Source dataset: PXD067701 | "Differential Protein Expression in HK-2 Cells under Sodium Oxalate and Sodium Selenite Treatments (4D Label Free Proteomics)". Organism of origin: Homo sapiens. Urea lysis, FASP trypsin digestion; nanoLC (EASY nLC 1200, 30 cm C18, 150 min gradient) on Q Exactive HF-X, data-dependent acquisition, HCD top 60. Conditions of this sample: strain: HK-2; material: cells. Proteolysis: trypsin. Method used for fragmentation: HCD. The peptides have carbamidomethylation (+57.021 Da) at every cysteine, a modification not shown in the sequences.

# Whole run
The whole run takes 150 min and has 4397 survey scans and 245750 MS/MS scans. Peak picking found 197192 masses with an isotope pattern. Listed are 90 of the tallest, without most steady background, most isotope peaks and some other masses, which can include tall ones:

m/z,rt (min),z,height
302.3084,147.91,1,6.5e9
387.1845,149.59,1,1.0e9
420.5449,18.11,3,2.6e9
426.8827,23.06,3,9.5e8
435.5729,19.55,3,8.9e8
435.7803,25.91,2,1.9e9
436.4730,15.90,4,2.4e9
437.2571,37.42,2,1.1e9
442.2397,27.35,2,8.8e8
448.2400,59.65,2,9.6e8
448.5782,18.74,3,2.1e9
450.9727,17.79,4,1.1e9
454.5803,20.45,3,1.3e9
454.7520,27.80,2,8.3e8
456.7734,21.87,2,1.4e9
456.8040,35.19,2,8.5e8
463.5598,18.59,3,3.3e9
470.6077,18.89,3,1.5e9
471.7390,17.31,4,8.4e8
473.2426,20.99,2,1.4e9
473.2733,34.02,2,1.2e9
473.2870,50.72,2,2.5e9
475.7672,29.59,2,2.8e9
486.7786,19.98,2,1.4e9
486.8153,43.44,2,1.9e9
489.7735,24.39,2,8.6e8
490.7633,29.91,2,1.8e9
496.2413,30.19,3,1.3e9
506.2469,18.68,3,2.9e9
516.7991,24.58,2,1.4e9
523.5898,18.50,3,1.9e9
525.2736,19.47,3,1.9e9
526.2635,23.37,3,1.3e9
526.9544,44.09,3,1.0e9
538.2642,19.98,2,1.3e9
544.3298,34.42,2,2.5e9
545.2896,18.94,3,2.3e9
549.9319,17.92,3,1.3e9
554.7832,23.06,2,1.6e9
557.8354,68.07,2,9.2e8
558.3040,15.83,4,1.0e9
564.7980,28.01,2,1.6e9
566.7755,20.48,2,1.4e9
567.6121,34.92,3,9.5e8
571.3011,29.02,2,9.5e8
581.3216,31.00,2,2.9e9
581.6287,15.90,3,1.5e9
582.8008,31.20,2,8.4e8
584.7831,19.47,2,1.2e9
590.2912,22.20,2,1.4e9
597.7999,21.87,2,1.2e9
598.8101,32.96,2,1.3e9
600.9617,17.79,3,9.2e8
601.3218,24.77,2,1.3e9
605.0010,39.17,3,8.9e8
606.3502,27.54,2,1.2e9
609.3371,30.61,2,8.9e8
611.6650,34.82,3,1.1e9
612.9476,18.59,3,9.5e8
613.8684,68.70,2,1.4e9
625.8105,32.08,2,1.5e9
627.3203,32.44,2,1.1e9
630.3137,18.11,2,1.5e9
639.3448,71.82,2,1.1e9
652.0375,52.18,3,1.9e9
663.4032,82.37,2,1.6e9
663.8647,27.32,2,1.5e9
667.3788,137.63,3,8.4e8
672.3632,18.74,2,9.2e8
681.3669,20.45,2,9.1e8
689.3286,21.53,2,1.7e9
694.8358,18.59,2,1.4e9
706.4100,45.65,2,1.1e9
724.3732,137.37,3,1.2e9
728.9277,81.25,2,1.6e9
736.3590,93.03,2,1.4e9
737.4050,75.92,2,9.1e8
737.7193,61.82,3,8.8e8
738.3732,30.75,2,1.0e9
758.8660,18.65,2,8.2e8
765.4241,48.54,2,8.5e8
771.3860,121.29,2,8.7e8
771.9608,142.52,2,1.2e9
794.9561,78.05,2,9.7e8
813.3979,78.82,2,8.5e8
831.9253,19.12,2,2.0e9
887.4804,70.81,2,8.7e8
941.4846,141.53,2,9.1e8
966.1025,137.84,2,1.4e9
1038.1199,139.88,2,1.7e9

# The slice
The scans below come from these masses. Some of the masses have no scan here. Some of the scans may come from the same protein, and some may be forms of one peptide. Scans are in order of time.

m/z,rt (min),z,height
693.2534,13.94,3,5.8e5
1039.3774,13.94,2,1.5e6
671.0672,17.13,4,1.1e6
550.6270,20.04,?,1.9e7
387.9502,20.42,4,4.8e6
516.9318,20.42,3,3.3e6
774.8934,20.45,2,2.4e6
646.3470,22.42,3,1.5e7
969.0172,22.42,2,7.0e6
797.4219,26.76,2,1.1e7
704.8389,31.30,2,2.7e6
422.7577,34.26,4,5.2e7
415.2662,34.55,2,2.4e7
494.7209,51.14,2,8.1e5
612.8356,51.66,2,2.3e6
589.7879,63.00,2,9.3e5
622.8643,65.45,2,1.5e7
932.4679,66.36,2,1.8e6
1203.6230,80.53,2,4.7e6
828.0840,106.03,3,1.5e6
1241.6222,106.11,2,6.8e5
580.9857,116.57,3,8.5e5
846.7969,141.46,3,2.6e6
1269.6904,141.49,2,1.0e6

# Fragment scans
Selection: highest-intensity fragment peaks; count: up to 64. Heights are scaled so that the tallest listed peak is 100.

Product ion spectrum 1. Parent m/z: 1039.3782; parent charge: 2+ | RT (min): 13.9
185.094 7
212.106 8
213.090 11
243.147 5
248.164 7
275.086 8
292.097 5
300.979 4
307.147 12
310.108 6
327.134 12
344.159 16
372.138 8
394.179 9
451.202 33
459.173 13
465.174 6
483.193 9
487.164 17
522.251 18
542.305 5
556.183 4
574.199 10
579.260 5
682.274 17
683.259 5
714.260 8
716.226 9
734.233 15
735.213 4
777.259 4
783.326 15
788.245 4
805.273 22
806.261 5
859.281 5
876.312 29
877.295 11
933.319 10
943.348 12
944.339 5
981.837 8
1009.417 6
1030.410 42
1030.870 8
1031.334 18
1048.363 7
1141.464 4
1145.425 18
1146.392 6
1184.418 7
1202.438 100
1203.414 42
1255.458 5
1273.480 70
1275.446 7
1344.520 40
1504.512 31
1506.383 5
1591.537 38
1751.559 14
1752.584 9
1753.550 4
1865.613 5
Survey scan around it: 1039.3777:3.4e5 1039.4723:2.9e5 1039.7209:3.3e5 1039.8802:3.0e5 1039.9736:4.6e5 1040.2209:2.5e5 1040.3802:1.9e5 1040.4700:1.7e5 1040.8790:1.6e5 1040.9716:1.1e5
Putative peptide: DPNCSCAAGDSCTCAGSCK (very high, 99%)
Matched peaks:
a(2): 185.094
int PN: 212.106
b(2): 213.090
int NC: 275.086
y(2): 307.147
b(3)-NH3: 310.108
b(3): 327.134
int PNC: 372.138
y(3): 394.179
y(4): 451.202
a(4): 459.173
b(4): 487.164
b(5)-H2O: 556.183
b(5): 574.199
y(6): 682.274
b(6)-H2O: 716.226
b(6): 734.233
y(7): 783.326
b(7)-NH3: 788.245
b(7): 805.273
b(8)-NH3: 859.281
b(8): 876.312
b(9): 933.319
y(8): 943.348
y(18)++: 981.837
prec-NH3++: 1030.870
b(10)-NH3: 1031.334
b(10): 1048.363
y(10): 1145.425
y(11)-H2O: 1184.418
y(11): 1202.438
y(12)-H2O: 1255.458
y(12): 1273.480
y(13): 1344.520
y(14): 1504.512
y(15): 1591.537
b(17)-H2O: 1753.550
y(17): 1865.613

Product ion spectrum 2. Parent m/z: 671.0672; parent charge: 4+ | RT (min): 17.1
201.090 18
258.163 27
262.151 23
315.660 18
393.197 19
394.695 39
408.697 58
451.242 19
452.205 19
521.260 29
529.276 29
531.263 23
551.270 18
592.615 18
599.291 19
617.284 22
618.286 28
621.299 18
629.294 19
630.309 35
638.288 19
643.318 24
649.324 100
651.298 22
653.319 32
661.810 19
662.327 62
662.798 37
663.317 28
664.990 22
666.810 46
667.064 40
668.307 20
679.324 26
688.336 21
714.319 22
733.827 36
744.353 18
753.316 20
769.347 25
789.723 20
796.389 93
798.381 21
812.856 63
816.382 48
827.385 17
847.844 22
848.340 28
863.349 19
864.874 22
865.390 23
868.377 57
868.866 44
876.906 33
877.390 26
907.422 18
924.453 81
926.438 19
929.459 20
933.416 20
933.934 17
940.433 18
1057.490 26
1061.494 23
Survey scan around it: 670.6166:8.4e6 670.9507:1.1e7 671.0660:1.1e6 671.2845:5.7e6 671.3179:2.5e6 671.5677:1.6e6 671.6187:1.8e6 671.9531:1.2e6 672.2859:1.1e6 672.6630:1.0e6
Putative peptide: AENHVQHLQSACASSHQFQQMSR (very high, 99%)
Matched peaks:
b(2): 201.090
y(2): 262.151
y(3): 393.197
b(7)++: 408.697
y(4): 521.260
b(9)++: 529.276
y(8)++: 531.263
b(5): 551.270
b(11)-H2O++: 599.291
y(10)++: 618.286
b(17)+++: 629.294
y(5): 649.324
prec-NH3++++: 666.810
prec-NH3++++ isotope: 667.064
y(17)+++: 668.307
b(6): 679.324
y(12)++: 733.827
y(13)++: 769.347
y(20)+++: 789.723
y(6): 796.389
b(7)-H2O: 798.381
y(14)++: 812.856
b(7): 816.382
y(15)-NH3++: 868.377
y(15)++: 876.906
y(7)-NH3: 907.422
y(7): 924.453
b(8): 929.459
y(16)++: 933.416
y(18)-NH3++: 1057.490
y(8): 1061.494

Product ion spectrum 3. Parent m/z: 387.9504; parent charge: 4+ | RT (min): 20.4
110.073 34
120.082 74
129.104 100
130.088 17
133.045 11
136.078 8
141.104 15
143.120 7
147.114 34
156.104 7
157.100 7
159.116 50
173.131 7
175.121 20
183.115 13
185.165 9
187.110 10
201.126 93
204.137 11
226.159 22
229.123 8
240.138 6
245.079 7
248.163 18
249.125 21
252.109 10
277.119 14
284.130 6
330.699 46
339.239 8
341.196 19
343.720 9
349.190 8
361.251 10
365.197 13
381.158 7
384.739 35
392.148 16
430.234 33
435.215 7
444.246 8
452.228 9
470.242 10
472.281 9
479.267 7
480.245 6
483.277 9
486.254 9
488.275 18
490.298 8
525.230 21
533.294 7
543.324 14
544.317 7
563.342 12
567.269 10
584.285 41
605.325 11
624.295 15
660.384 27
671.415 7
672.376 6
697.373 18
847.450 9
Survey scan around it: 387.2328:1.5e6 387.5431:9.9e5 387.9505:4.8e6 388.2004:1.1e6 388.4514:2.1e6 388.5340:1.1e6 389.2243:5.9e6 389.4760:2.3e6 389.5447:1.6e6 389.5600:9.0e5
Putative peptide: DLNHICVINEHGK (very high, 99%)
Matched peaks:
imm(H): 110.073
y(1)-H2O: 129.104
y(1)-NH3: 130.088
imm(C(cam)): 133.045
y(1): 147.114
y(2)-NH3: 187.110
a(2): 201.126
y(2): 204.137
b(2): 229.123
y(5)-NH3++: 284.130
y(3): 341.196
y(6)++: 349.190
int LNH: 365.197
int NEH: 381.158
y(4)-H2O: 452.228
y(4): 470.242
int NHIC: 525.230
y(5)-NH3: 567.269
y(5): 584.285
y(6): 697.373

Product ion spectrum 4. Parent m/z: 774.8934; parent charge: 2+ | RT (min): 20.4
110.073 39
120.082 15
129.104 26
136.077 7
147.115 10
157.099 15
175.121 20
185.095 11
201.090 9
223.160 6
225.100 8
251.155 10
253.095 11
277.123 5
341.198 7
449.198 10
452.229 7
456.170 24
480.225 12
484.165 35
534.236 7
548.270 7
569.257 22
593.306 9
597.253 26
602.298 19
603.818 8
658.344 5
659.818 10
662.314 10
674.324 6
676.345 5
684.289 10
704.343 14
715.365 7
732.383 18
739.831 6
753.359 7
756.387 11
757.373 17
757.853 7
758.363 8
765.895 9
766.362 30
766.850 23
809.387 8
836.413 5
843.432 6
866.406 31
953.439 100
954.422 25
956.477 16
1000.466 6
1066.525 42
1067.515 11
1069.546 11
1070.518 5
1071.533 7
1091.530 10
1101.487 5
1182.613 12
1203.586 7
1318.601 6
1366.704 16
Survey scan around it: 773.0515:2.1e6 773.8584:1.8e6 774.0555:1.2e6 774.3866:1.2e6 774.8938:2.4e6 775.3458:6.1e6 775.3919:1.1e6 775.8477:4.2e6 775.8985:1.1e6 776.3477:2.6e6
Putative peptide: DLNHICVINEHGK (high, 90%)
Matched peaks:
imm(H): 110.073
y(1)-H2O: 129.104
y(1): 147.115
y(3): 341.198
y(4)-H2O: 452.229
b(4): 480.225
b(5): 593.306
y(10)++: 603.818
b(6): 753.359
prec-H2O++: 765.895
prec-NH3++: 766.362
y(8): 956.477
y(9): 1069.546

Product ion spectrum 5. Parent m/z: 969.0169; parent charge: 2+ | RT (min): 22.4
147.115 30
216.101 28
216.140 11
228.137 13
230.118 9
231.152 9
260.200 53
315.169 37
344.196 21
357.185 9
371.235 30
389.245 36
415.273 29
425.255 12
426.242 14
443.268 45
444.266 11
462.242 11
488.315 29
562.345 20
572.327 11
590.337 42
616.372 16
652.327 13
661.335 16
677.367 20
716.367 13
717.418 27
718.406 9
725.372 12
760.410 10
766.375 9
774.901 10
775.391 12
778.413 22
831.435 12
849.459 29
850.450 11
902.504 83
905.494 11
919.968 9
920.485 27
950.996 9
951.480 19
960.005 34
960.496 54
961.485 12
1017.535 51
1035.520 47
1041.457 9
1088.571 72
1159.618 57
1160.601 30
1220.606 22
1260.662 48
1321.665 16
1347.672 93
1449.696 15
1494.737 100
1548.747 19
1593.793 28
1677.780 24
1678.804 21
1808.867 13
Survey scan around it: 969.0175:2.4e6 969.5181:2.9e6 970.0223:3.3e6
Putative peptide: KSQVFSTAADGQTQVEIK (very high, 99%)
Matched peaks:
y(1): 147.115
int SQ: 216.101
b(2): 216.140
int QV: 228.137
int QT: 230.118
y(2): 260.200
int SQV: 315.169
b(3): 344.196
y(3)-H2O: 371.235
y(3): 389.245
a(4): 415.273
b(4)-H2O: 425.255
b(4)-NH3: 426.242
b(4): 443.268
int SQVF: 462.242
y(4): 488.315
b(5)-H2O: 572.327
b(5): 590.337
y(5): 616.372
b(13)-H2O++: 652.327
b(13)++: 661.335
b(6): 677.367
b(14)-H2O++: 716.367
y(6): 717.418
b(14)++: 725.372
b(7)-H2O: 760.410
b(15)-NH3++: 766.375
b(15)++: 774.901
b(7): 778.413
b(8)-H2O: 831.435
b(8): 849.459
y(8): 902.504
b(9): 920.485
prec-H2O++: 960.005
prec-NH3++: 960.496
y(9): 1017.535
b(10): 1035.520
y(10): 1088.571
y(11): 1159.618
b(12): 1220.606
y(12): 1260.662
b(13): 1321.665
y(13): 1347.672
b(14): 1449.696
y(14): 1494.737
b(15): 1548.747
y(15): 1593.793

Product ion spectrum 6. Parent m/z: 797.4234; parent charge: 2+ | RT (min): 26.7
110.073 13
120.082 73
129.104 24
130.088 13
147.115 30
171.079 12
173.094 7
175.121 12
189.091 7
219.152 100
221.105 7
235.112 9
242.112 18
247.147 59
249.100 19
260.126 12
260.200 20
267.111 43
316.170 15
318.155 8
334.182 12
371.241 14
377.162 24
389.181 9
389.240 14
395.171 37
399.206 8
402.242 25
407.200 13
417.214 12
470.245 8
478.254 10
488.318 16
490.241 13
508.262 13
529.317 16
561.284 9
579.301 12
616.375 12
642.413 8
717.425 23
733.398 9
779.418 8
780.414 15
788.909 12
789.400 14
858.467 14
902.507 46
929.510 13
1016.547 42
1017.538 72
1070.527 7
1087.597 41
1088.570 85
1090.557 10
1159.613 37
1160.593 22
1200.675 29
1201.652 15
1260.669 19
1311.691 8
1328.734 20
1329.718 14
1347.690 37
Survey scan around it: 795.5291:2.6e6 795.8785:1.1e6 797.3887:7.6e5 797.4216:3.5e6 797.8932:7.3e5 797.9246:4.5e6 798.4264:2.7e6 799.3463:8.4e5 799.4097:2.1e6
Relative to scan 5, this peptide measures about 343.19 Da lighter. Recurring here: that scan's y(5), y(6), y(8), y(9), y(10), y(11), y(12) and y(13). Moved by the same mass: scan 5's b(5) to 247.147 (b(2) here), b(6) to 334.182 (b(3) here).
Putative peptide: VFSTAADGQTQVEIK (very high, 99%)
Matched peaks:
imm(F): 120.082
y(1)-H2O: 129.104
y(1)-NH3: 130.088
y(1): 147.115
int ST-H2O: 171.079
int TA: 173.094
int ST: 189.091
a(2): 219.152
int FS: 235.112
b(2): 247.147
int STA: 260.126
y(2): 260.200
b(3)-H2O: 316.170
b(3): 334.182
y(3): 389.240
int FSTA: 407.200
b(4)-H2O: 417.214
y(4): 488.318
y(5): 616.375
y(6): 717.425
prec-NH3++: 788.909
y(8): 902.507
y(9): 1017.538
y(10): 1088.570
y(11): 1159.613
y(12): 1260.669
y(13): 1347.690

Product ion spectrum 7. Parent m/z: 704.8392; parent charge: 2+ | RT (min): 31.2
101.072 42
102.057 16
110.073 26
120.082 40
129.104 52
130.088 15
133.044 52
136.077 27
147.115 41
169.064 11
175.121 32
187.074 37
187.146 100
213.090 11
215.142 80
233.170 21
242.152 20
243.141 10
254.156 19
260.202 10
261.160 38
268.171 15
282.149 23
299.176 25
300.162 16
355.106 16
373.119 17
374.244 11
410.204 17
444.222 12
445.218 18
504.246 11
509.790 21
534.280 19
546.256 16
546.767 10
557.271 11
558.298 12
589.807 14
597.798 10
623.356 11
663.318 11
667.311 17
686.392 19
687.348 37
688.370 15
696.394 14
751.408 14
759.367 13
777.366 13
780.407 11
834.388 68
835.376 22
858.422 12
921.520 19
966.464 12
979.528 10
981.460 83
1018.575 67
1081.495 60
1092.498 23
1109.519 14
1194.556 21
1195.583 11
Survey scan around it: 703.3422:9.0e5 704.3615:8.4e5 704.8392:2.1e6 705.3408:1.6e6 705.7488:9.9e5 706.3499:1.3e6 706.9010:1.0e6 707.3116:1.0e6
Putative peptide: EGLQFGNECLNK (very high, 99%)
Matched peaks:
imm(Q): 101.072
a(1): 102.057
imm(F): 120.082
y(1)-H2O: 129.104
y(1)-NH3: 130.088
imm(C(cam)): 133.044
y(1): 147.115
b(2)-H2O: 169.064
b(2): 187.074
y(2): 261.160
b(3)-H2O: 282.149
int GLQ: 299.176
b(3): 300.162
y(3): 374.244
y(4): 534.280
y(9)-H2O++: 546.256
y(5): 663.318
y(6): 777.366
y(7): 834.388
y(8): 981.460
y(9)-NH3: 1092.498
y(9): 1109.519

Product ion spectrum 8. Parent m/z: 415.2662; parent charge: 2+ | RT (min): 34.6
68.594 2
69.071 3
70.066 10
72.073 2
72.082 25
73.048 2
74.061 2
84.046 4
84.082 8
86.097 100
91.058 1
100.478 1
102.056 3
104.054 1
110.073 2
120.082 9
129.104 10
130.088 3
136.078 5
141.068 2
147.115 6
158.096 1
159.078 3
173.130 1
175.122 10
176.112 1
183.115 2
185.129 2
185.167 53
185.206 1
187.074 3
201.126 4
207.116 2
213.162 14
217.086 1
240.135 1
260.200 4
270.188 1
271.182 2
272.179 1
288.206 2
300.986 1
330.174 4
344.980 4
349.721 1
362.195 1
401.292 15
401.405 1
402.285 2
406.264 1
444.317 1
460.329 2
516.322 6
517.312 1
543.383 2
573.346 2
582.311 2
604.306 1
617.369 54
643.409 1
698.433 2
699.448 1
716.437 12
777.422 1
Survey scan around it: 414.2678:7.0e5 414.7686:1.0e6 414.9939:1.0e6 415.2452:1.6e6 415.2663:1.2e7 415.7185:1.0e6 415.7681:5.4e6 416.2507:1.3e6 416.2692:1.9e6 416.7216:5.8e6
Putative peptide: IVTDLIR (very high, 99%)
Matched peaks:
imm(V): 72.082
imm(T): 74.061
imm(L/I): 86.097
y(1)-NH3: 158.096
int VT-CO: 173.130
y(1): 175.122
int VT-H2O: 183.115
a(2): 185.167
int VT: 201.126
b(2): 213.162
int TD: 217.086
y(2)-NH3: 271.182
y(2): 288.206
y(6)-H2O++: 349.721
y(3): 401.292
prec-H2O++: 406.264
y(4): 516.322
y(5): 617.369
y(6)-H2O: 698.433
y(6): 716.437

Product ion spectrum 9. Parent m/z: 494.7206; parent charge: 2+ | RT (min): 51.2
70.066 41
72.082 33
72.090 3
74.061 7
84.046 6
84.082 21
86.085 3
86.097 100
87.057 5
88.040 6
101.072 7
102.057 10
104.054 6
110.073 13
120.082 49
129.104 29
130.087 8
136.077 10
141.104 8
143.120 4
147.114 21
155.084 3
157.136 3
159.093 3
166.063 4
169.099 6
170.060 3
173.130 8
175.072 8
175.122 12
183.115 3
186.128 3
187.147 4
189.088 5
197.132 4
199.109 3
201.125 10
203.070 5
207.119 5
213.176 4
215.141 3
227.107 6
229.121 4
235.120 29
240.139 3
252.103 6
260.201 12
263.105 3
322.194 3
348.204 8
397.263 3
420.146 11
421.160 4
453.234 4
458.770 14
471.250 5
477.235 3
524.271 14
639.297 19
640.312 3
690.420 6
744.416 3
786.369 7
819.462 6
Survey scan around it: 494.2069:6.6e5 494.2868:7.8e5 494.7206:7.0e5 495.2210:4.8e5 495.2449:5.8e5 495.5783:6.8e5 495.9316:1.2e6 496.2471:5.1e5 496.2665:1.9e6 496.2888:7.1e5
Putative peptide: DSFDAMFR (moderate, 80%)
Matched peaks:
a(1): 88.040
imm(M): 104.054
imm(F): 120.082
a(2): 175.072
y(1): 175.122
b(2): 203.070
y(2): 322.194
y(3): 453.234
y(4): 524.271
y(5): 639.297
y(6): 786.369

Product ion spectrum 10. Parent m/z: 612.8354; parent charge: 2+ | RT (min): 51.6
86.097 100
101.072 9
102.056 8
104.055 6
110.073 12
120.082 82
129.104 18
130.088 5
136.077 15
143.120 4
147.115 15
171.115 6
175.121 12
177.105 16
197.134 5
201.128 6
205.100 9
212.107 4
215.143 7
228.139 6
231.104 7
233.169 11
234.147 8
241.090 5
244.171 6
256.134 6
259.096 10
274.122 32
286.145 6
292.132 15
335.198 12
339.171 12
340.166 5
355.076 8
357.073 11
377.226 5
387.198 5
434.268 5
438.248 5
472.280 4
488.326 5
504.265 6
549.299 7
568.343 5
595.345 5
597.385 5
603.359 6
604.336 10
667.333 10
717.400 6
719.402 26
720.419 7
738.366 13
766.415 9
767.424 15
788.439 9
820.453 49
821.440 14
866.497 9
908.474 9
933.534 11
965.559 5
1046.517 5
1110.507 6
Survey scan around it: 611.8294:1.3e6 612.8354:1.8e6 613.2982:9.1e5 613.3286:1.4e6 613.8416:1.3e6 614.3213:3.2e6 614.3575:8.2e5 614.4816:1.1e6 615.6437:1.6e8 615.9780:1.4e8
Putative peptide: GSFITGIDVTSK (very high, 99%)
Matched peaks:
imm(L/I): 86.097
imm(F): 120.082
y(1)-H2O: 129.104
y(1)-NH3: 130.088
int GI-CO: 143.120
y(1): 147.115
int GI: 171.115
int VT: 201.128
int IT: 215.143
y(2): 234.147
b(3)-H2O: 274.122
int GID: 286.145
b(3): 292.132
y(3): 335.198
y(4): 434.268
y(5): 549.299
y(7): 719.402
y(8): 820.453
y(9): 933.534

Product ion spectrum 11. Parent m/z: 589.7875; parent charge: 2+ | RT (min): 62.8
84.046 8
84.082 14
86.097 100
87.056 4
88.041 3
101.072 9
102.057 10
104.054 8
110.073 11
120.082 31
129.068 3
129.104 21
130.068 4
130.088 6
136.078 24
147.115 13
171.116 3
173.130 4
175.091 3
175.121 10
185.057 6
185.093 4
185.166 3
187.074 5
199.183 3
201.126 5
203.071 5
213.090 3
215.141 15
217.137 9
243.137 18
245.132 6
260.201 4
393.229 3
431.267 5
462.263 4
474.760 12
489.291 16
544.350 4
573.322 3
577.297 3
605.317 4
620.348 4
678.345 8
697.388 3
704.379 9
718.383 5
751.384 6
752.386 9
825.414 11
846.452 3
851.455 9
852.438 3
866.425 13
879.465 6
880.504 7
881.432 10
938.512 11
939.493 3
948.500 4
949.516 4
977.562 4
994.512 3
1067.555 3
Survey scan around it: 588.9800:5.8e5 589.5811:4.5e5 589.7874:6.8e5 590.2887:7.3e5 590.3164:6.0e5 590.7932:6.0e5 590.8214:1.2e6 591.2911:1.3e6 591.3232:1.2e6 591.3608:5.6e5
Putative peptide: DDPFCIGNLK (very high, 99%)
Matched peaks:
imm(K-NH3): 84.082
imm(L/I): 86.097
imm(N): 87.056
a(1): 88.041
imm(F): 120.082
y(1)-H2O: 129.104
y(1)-NH3: 130.088
y(1): 147.115
a(2): 203.071
y(2): 260.201
y(4): 431.267
y(8)++: 474.760
y(5): 544.350
y(6): 704.379
y(7): 851.455
y(8): 948.500

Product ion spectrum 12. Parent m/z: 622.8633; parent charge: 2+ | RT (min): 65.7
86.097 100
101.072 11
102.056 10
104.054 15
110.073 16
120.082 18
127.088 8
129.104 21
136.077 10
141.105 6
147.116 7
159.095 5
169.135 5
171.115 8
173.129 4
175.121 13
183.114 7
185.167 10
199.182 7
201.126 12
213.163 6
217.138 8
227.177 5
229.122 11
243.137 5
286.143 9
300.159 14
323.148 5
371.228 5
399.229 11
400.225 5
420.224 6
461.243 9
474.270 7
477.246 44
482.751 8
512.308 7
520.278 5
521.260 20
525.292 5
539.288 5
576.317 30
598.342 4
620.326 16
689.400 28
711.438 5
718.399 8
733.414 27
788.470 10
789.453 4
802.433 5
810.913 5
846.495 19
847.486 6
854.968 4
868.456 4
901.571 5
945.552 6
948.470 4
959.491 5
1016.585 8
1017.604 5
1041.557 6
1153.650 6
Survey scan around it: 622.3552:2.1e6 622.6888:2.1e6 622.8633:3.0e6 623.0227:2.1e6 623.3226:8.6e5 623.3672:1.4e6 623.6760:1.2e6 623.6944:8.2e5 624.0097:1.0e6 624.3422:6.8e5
Putative peptide: IGEVILVGGMTR (very high, 99%)
Matched peaks:
imm(L/I): 86.097
imm(E): 102.056
imm(M): 104.054
b(2): 171.115
y(1): 175.121
int GEV: 286.143
b(3): 300.159
b(4): 399.229
b(5): 512.308
y(5): 521.260
y(6): 620.326
y(7): 733.414
y(8): 846.495

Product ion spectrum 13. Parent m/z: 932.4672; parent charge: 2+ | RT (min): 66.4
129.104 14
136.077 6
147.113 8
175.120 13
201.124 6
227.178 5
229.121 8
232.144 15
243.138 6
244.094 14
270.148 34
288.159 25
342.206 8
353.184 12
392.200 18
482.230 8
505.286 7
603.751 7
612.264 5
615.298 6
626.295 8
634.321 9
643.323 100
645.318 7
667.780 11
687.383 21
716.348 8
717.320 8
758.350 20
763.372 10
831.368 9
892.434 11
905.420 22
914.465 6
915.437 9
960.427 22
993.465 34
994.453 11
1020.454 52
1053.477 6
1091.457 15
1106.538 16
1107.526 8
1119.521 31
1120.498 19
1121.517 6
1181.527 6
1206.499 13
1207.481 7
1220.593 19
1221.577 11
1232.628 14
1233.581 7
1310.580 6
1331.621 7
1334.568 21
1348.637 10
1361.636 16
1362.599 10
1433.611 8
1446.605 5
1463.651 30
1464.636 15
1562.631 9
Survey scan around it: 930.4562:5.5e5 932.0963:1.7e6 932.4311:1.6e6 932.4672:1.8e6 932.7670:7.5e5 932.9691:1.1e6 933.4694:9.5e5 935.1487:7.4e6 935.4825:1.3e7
Putative peptide: SSLLDQNLTEEEINMK (very high, 99%)
Matched peaks:
y(1)-H2O: 129.104
y(1): 147.113
b(3)-H2O: 270.148
b(3): 288.159
int LLD: 342.206
y(3): 392.200
y(4): 505.286
y(5): 634.321
y(6): 763.372
y(8): 993.465
y(9): 1106.538
y(10): 1220.593
y(11)-NH3: 1331.621
y(11): 1348.637
Looks chimeric with: KEVEETDEMDQVELVDFDPNQER, 3+, precursor 932.10. Ions: y(1) 175.120, y(5) 643.323, b(6) 716.348, y(6) 758.350, y(7) 905.420, b(8) 960.427, y(9) 1119.521, b(10) 1206.499, y(11) 1361.636

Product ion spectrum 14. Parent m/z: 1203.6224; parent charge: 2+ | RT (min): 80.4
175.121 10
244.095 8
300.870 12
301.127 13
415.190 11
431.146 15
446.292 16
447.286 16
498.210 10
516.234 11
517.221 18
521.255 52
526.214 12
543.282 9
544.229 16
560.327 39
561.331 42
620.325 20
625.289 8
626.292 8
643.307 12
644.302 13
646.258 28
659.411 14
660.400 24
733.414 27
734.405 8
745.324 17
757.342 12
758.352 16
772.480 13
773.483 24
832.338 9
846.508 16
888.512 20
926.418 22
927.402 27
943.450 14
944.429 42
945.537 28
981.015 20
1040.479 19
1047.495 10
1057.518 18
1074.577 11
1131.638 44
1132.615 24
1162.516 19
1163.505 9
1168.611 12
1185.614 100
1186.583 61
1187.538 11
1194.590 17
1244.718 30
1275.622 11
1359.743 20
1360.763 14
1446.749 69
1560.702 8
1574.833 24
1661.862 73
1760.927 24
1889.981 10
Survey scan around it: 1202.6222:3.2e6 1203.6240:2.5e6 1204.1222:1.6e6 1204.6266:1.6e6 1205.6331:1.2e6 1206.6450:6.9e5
Relative to scan 12, this peptide measures about 1161.52 Da heavier. Shared peaks include that scan's y(1), y(5), y(6), y(7) and y(8).
Putative peptide: AMQDAEVSKSDIGEVILVGGMTR (very high, 99%)
Matched peaks:
y(1): 175.121
int QD: 244.095
b(5): 517.221
y(5): 521.255
y(6): 620.325
b(6): 646.258
y(7): 733.414
b(7): 745.324
b(8): 832.338
y(8): 846.508
y(9): 945.537
y(19)++: 981.015
b(10): 1047.495
b(21)-NH3++: 1057.518
y(10): 1074.577
y(11): 1131.638
b(11): 1162.516
prec-H2O++: 1194.590
y(12): 1244.718
b(12): 1275.622
y(13): 1359.743
y(14): 1446.749
b(15): 1560.702
y(15): 1574.833
y(16): 1661.862
y(17): 1760.927
y(18): 1889.981

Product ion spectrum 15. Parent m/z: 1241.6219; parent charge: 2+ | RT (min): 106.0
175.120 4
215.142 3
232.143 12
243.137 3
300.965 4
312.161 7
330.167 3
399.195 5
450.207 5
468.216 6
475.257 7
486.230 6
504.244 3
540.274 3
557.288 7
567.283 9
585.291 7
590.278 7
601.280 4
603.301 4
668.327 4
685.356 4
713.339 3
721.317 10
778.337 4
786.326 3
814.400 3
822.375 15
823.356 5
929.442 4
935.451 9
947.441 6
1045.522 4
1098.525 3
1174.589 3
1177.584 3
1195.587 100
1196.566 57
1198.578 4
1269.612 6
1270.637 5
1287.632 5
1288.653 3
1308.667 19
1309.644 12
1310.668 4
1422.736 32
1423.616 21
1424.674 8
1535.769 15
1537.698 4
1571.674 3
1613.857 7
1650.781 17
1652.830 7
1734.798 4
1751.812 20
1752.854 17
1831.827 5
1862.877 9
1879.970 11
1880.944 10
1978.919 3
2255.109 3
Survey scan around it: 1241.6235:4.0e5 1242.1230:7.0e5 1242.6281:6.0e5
Putative peptide: ELSSSVQTDINLPYLTMDSSGPK (very high, 99%)
Matched peaks:
a(2): 215.142
b(2): 243.137
b(3)-H2O: 312.161
b(3): 330.167
b(4)-H2O: 399.195
y(5): 475.257
b(6)-H2O: 585.291
y(6): 590.278
b(6): 603.301
b(7)-H2O: 713.339
y(7): 721.317
b(8)-H2O: 814.400
y(8): 822.375
y(9): 935.451
b(9): 947.441
y(10): 1098.525
y(11): 1195.587
b(12)-H2O: 1269.612
b(12)-NH3: 1270.637
b(12): 1287.632
y(12): 1308.667
y(14): 1535.769
y(15): 1650.781
y(16)-NH3: 1734.798
y(17)-NH3: 1862.877

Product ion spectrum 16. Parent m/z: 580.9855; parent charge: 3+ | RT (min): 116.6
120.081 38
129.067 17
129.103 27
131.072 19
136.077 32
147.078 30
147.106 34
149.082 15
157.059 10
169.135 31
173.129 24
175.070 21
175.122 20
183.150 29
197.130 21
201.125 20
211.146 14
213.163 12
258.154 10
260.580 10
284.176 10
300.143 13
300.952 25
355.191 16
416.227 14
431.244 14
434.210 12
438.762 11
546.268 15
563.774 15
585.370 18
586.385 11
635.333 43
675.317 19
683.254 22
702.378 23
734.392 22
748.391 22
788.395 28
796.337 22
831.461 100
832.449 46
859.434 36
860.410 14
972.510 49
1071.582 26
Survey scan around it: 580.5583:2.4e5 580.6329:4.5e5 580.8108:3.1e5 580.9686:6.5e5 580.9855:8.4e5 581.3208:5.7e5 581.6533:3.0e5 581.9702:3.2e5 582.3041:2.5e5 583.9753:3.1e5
Putative peptide: SSLDGPIVLAIEDFHK (very high, 99%)
Matched peaks:
imm(F): 120.081
y(1)-H2O: 129.103
a(2): 147.078
b(2)-H2O: 157.059
b(2): 175.070
y(2): 284.176
y(3): 431.244
y(4): 546.268
y(5): 675.317
y(6): 788.395
y(7): 859.434
y(8): 972.510
y(9): 1071.582

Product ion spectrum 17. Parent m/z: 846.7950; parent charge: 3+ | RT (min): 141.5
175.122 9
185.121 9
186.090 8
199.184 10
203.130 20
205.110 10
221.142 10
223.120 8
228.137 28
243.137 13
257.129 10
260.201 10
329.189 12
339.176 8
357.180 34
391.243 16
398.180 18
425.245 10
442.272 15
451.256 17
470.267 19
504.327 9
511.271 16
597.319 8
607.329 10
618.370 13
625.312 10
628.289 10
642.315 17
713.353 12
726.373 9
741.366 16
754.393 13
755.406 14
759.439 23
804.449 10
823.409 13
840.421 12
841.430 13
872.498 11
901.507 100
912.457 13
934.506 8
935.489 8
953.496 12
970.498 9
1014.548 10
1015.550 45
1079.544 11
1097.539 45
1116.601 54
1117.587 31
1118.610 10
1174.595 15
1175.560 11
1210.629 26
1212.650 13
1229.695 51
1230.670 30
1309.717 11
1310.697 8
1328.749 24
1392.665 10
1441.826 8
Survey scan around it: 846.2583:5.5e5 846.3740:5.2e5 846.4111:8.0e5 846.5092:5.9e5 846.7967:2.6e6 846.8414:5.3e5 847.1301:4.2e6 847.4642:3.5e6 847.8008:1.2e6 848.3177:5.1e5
Putative peptide: GGLELGDAGAAGQLVLTNPWNIMIK (very high, 99%)
Matched peaks:
int GQ: 186.090
b(3): 228.137
int LE: 243.137
int AGQ: 257.129
y(2): 260.201
b(4)-H2O: 339.176
b(4): 357.180
y(3): 391.243
a(5): 442.272
y(7)++: 451.256
b(5): 470.267
y(4): 504.327
int PWNI: 511.271
y(5): 618.370
b(7): 642.315
b(8): 713.353
y(6): 804.449
b(10)-H2O: 823.409
y(7): 901.507
b(11): 912.457
y(8): 1015.550
b(13): 1097.539
y(9): 1116.601
b(14): 1210.629
y(23)++: 1212.650
y(10): 1229.695
y(11): 1328.749
y(12): 1441.826

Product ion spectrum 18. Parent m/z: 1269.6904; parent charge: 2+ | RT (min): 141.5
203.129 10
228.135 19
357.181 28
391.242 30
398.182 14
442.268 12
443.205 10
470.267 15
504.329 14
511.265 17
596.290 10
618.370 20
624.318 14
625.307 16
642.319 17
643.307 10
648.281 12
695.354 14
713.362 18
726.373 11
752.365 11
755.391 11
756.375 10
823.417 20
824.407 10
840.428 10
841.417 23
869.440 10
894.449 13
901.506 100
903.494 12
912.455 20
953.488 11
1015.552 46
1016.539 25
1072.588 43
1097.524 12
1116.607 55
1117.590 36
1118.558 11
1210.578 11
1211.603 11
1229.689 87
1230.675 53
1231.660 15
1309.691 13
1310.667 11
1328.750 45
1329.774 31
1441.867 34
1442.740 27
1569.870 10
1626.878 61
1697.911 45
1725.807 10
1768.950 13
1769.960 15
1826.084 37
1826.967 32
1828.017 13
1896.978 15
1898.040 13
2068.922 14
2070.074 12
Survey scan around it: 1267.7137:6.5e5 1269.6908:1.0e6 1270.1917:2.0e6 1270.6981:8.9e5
Same neutral mass as scan 17, in a different charge state and at about the same time. Recurring here: that scan's y(3), y(4), y(5), y(7), y(8), y(9), y(10) and y(11).
Putative peptide: GGLELGDAGAAGQLVLTNPWNIMIK (very high, 99%)
Matched peaks:
b(3): 228.135
b(4): 357.181
y(3): 391.242
a(5): 442.268
b(5): 470.267
y(4): 504.329
y(5): 618.370
b(7)-H2O: 624.318
b(7): 642.319
b(8)-H2O: 695.354
b(8): 713.362
b(9)-H2O: 752.365
b(10)-H2O: 823.417
b(10): 841.417
b(11)-H2O: 894.449
y(7): 901.506
b(11): 912.455
y(8): 1015.552
b(13): 1097.524
y(9): 1116.607
y(10): 1229.689
b(15): 1309.691
y(11): 1328.750
y(12): 1441.867
y(13): 1569.870

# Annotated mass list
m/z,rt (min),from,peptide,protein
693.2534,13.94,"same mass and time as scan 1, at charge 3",DPNCSCAAGDSCTCAGSCK,MT2A
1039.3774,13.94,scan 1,DPNCSCAAGDSCTCAGSCK,MT2A
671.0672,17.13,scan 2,AENHVQHLQSACASSHQFQQMSR,DST
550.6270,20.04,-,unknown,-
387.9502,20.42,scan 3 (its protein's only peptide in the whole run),DLNHICVINEHGK,PRTFDC1 (rests on one peptide)
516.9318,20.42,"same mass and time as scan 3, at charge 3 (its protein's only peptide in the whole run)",DLNHICVINEHGK,PRTFDC1 (rests on one peptide)
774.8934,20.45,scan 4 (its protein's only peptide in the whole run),DLNHICVINEHGK,PRTFDC1 (rests on one peptide)
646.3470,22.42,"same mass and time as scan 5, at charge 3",KSQVFSTAADGQTQVEIK,HSPA9
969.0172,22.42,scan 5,KSQVFSTAADGQTQVEIK,HSPA9
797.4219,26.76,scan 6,VFSTAADGQTQVEIK,HSPA9
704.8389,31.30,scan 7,EGLQFGNECLNK,CHMP6
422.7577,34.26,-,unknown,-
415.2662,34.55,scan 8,IVTDLIR,HSPA9
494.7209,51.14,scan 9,DSFDAMFR (uncertain),"CYFIP2, if the peptide is right"
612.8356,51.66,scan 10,GSFITGIDVTSK,NCBP3
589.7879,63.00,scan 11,DDPFCIGNLK,DST
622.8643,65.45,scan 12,IGEVILVGGMTR,HSPA9
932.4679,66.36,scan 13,SSLLDQNLTEEEINMK,DST
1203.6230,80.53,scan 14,AMQDAEVSKSDIGEVILVGGMTR,HSPA9
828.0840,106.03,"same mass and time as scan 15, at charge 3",ELSSSVQTDINLPYLTMDSSGPK,HSPA9
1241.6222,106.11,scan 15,ELSSSVQTDINLPYLTMDSSGPK,HSPA9
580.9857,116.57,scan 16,SSLDGPIVLAIEDFHK,CYFIP2
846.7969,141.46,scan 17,GGLELGDAGAAGQLVLTNPWNIMIK,DNTTIP1
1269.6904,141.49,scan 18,GGLELGDAGAAGQLVLTNPWNIMIK,DNTTIP1

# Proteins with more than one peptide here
- Scans 2, 11 and 13: 3 peptides of Dystonin (DST, Q03001). These scans cover residues 591-606, 3221-3230 and 4834-4856 of its 7570 residues.
- Scans 5, 6, 8, 12, 14 and 15: 6 peptides of Stress-70 protein, mitochondrial (HSPA9, P38646). These scans cover residues 318-340, 354-360, 369-391 and 468-485 of its 679 residues.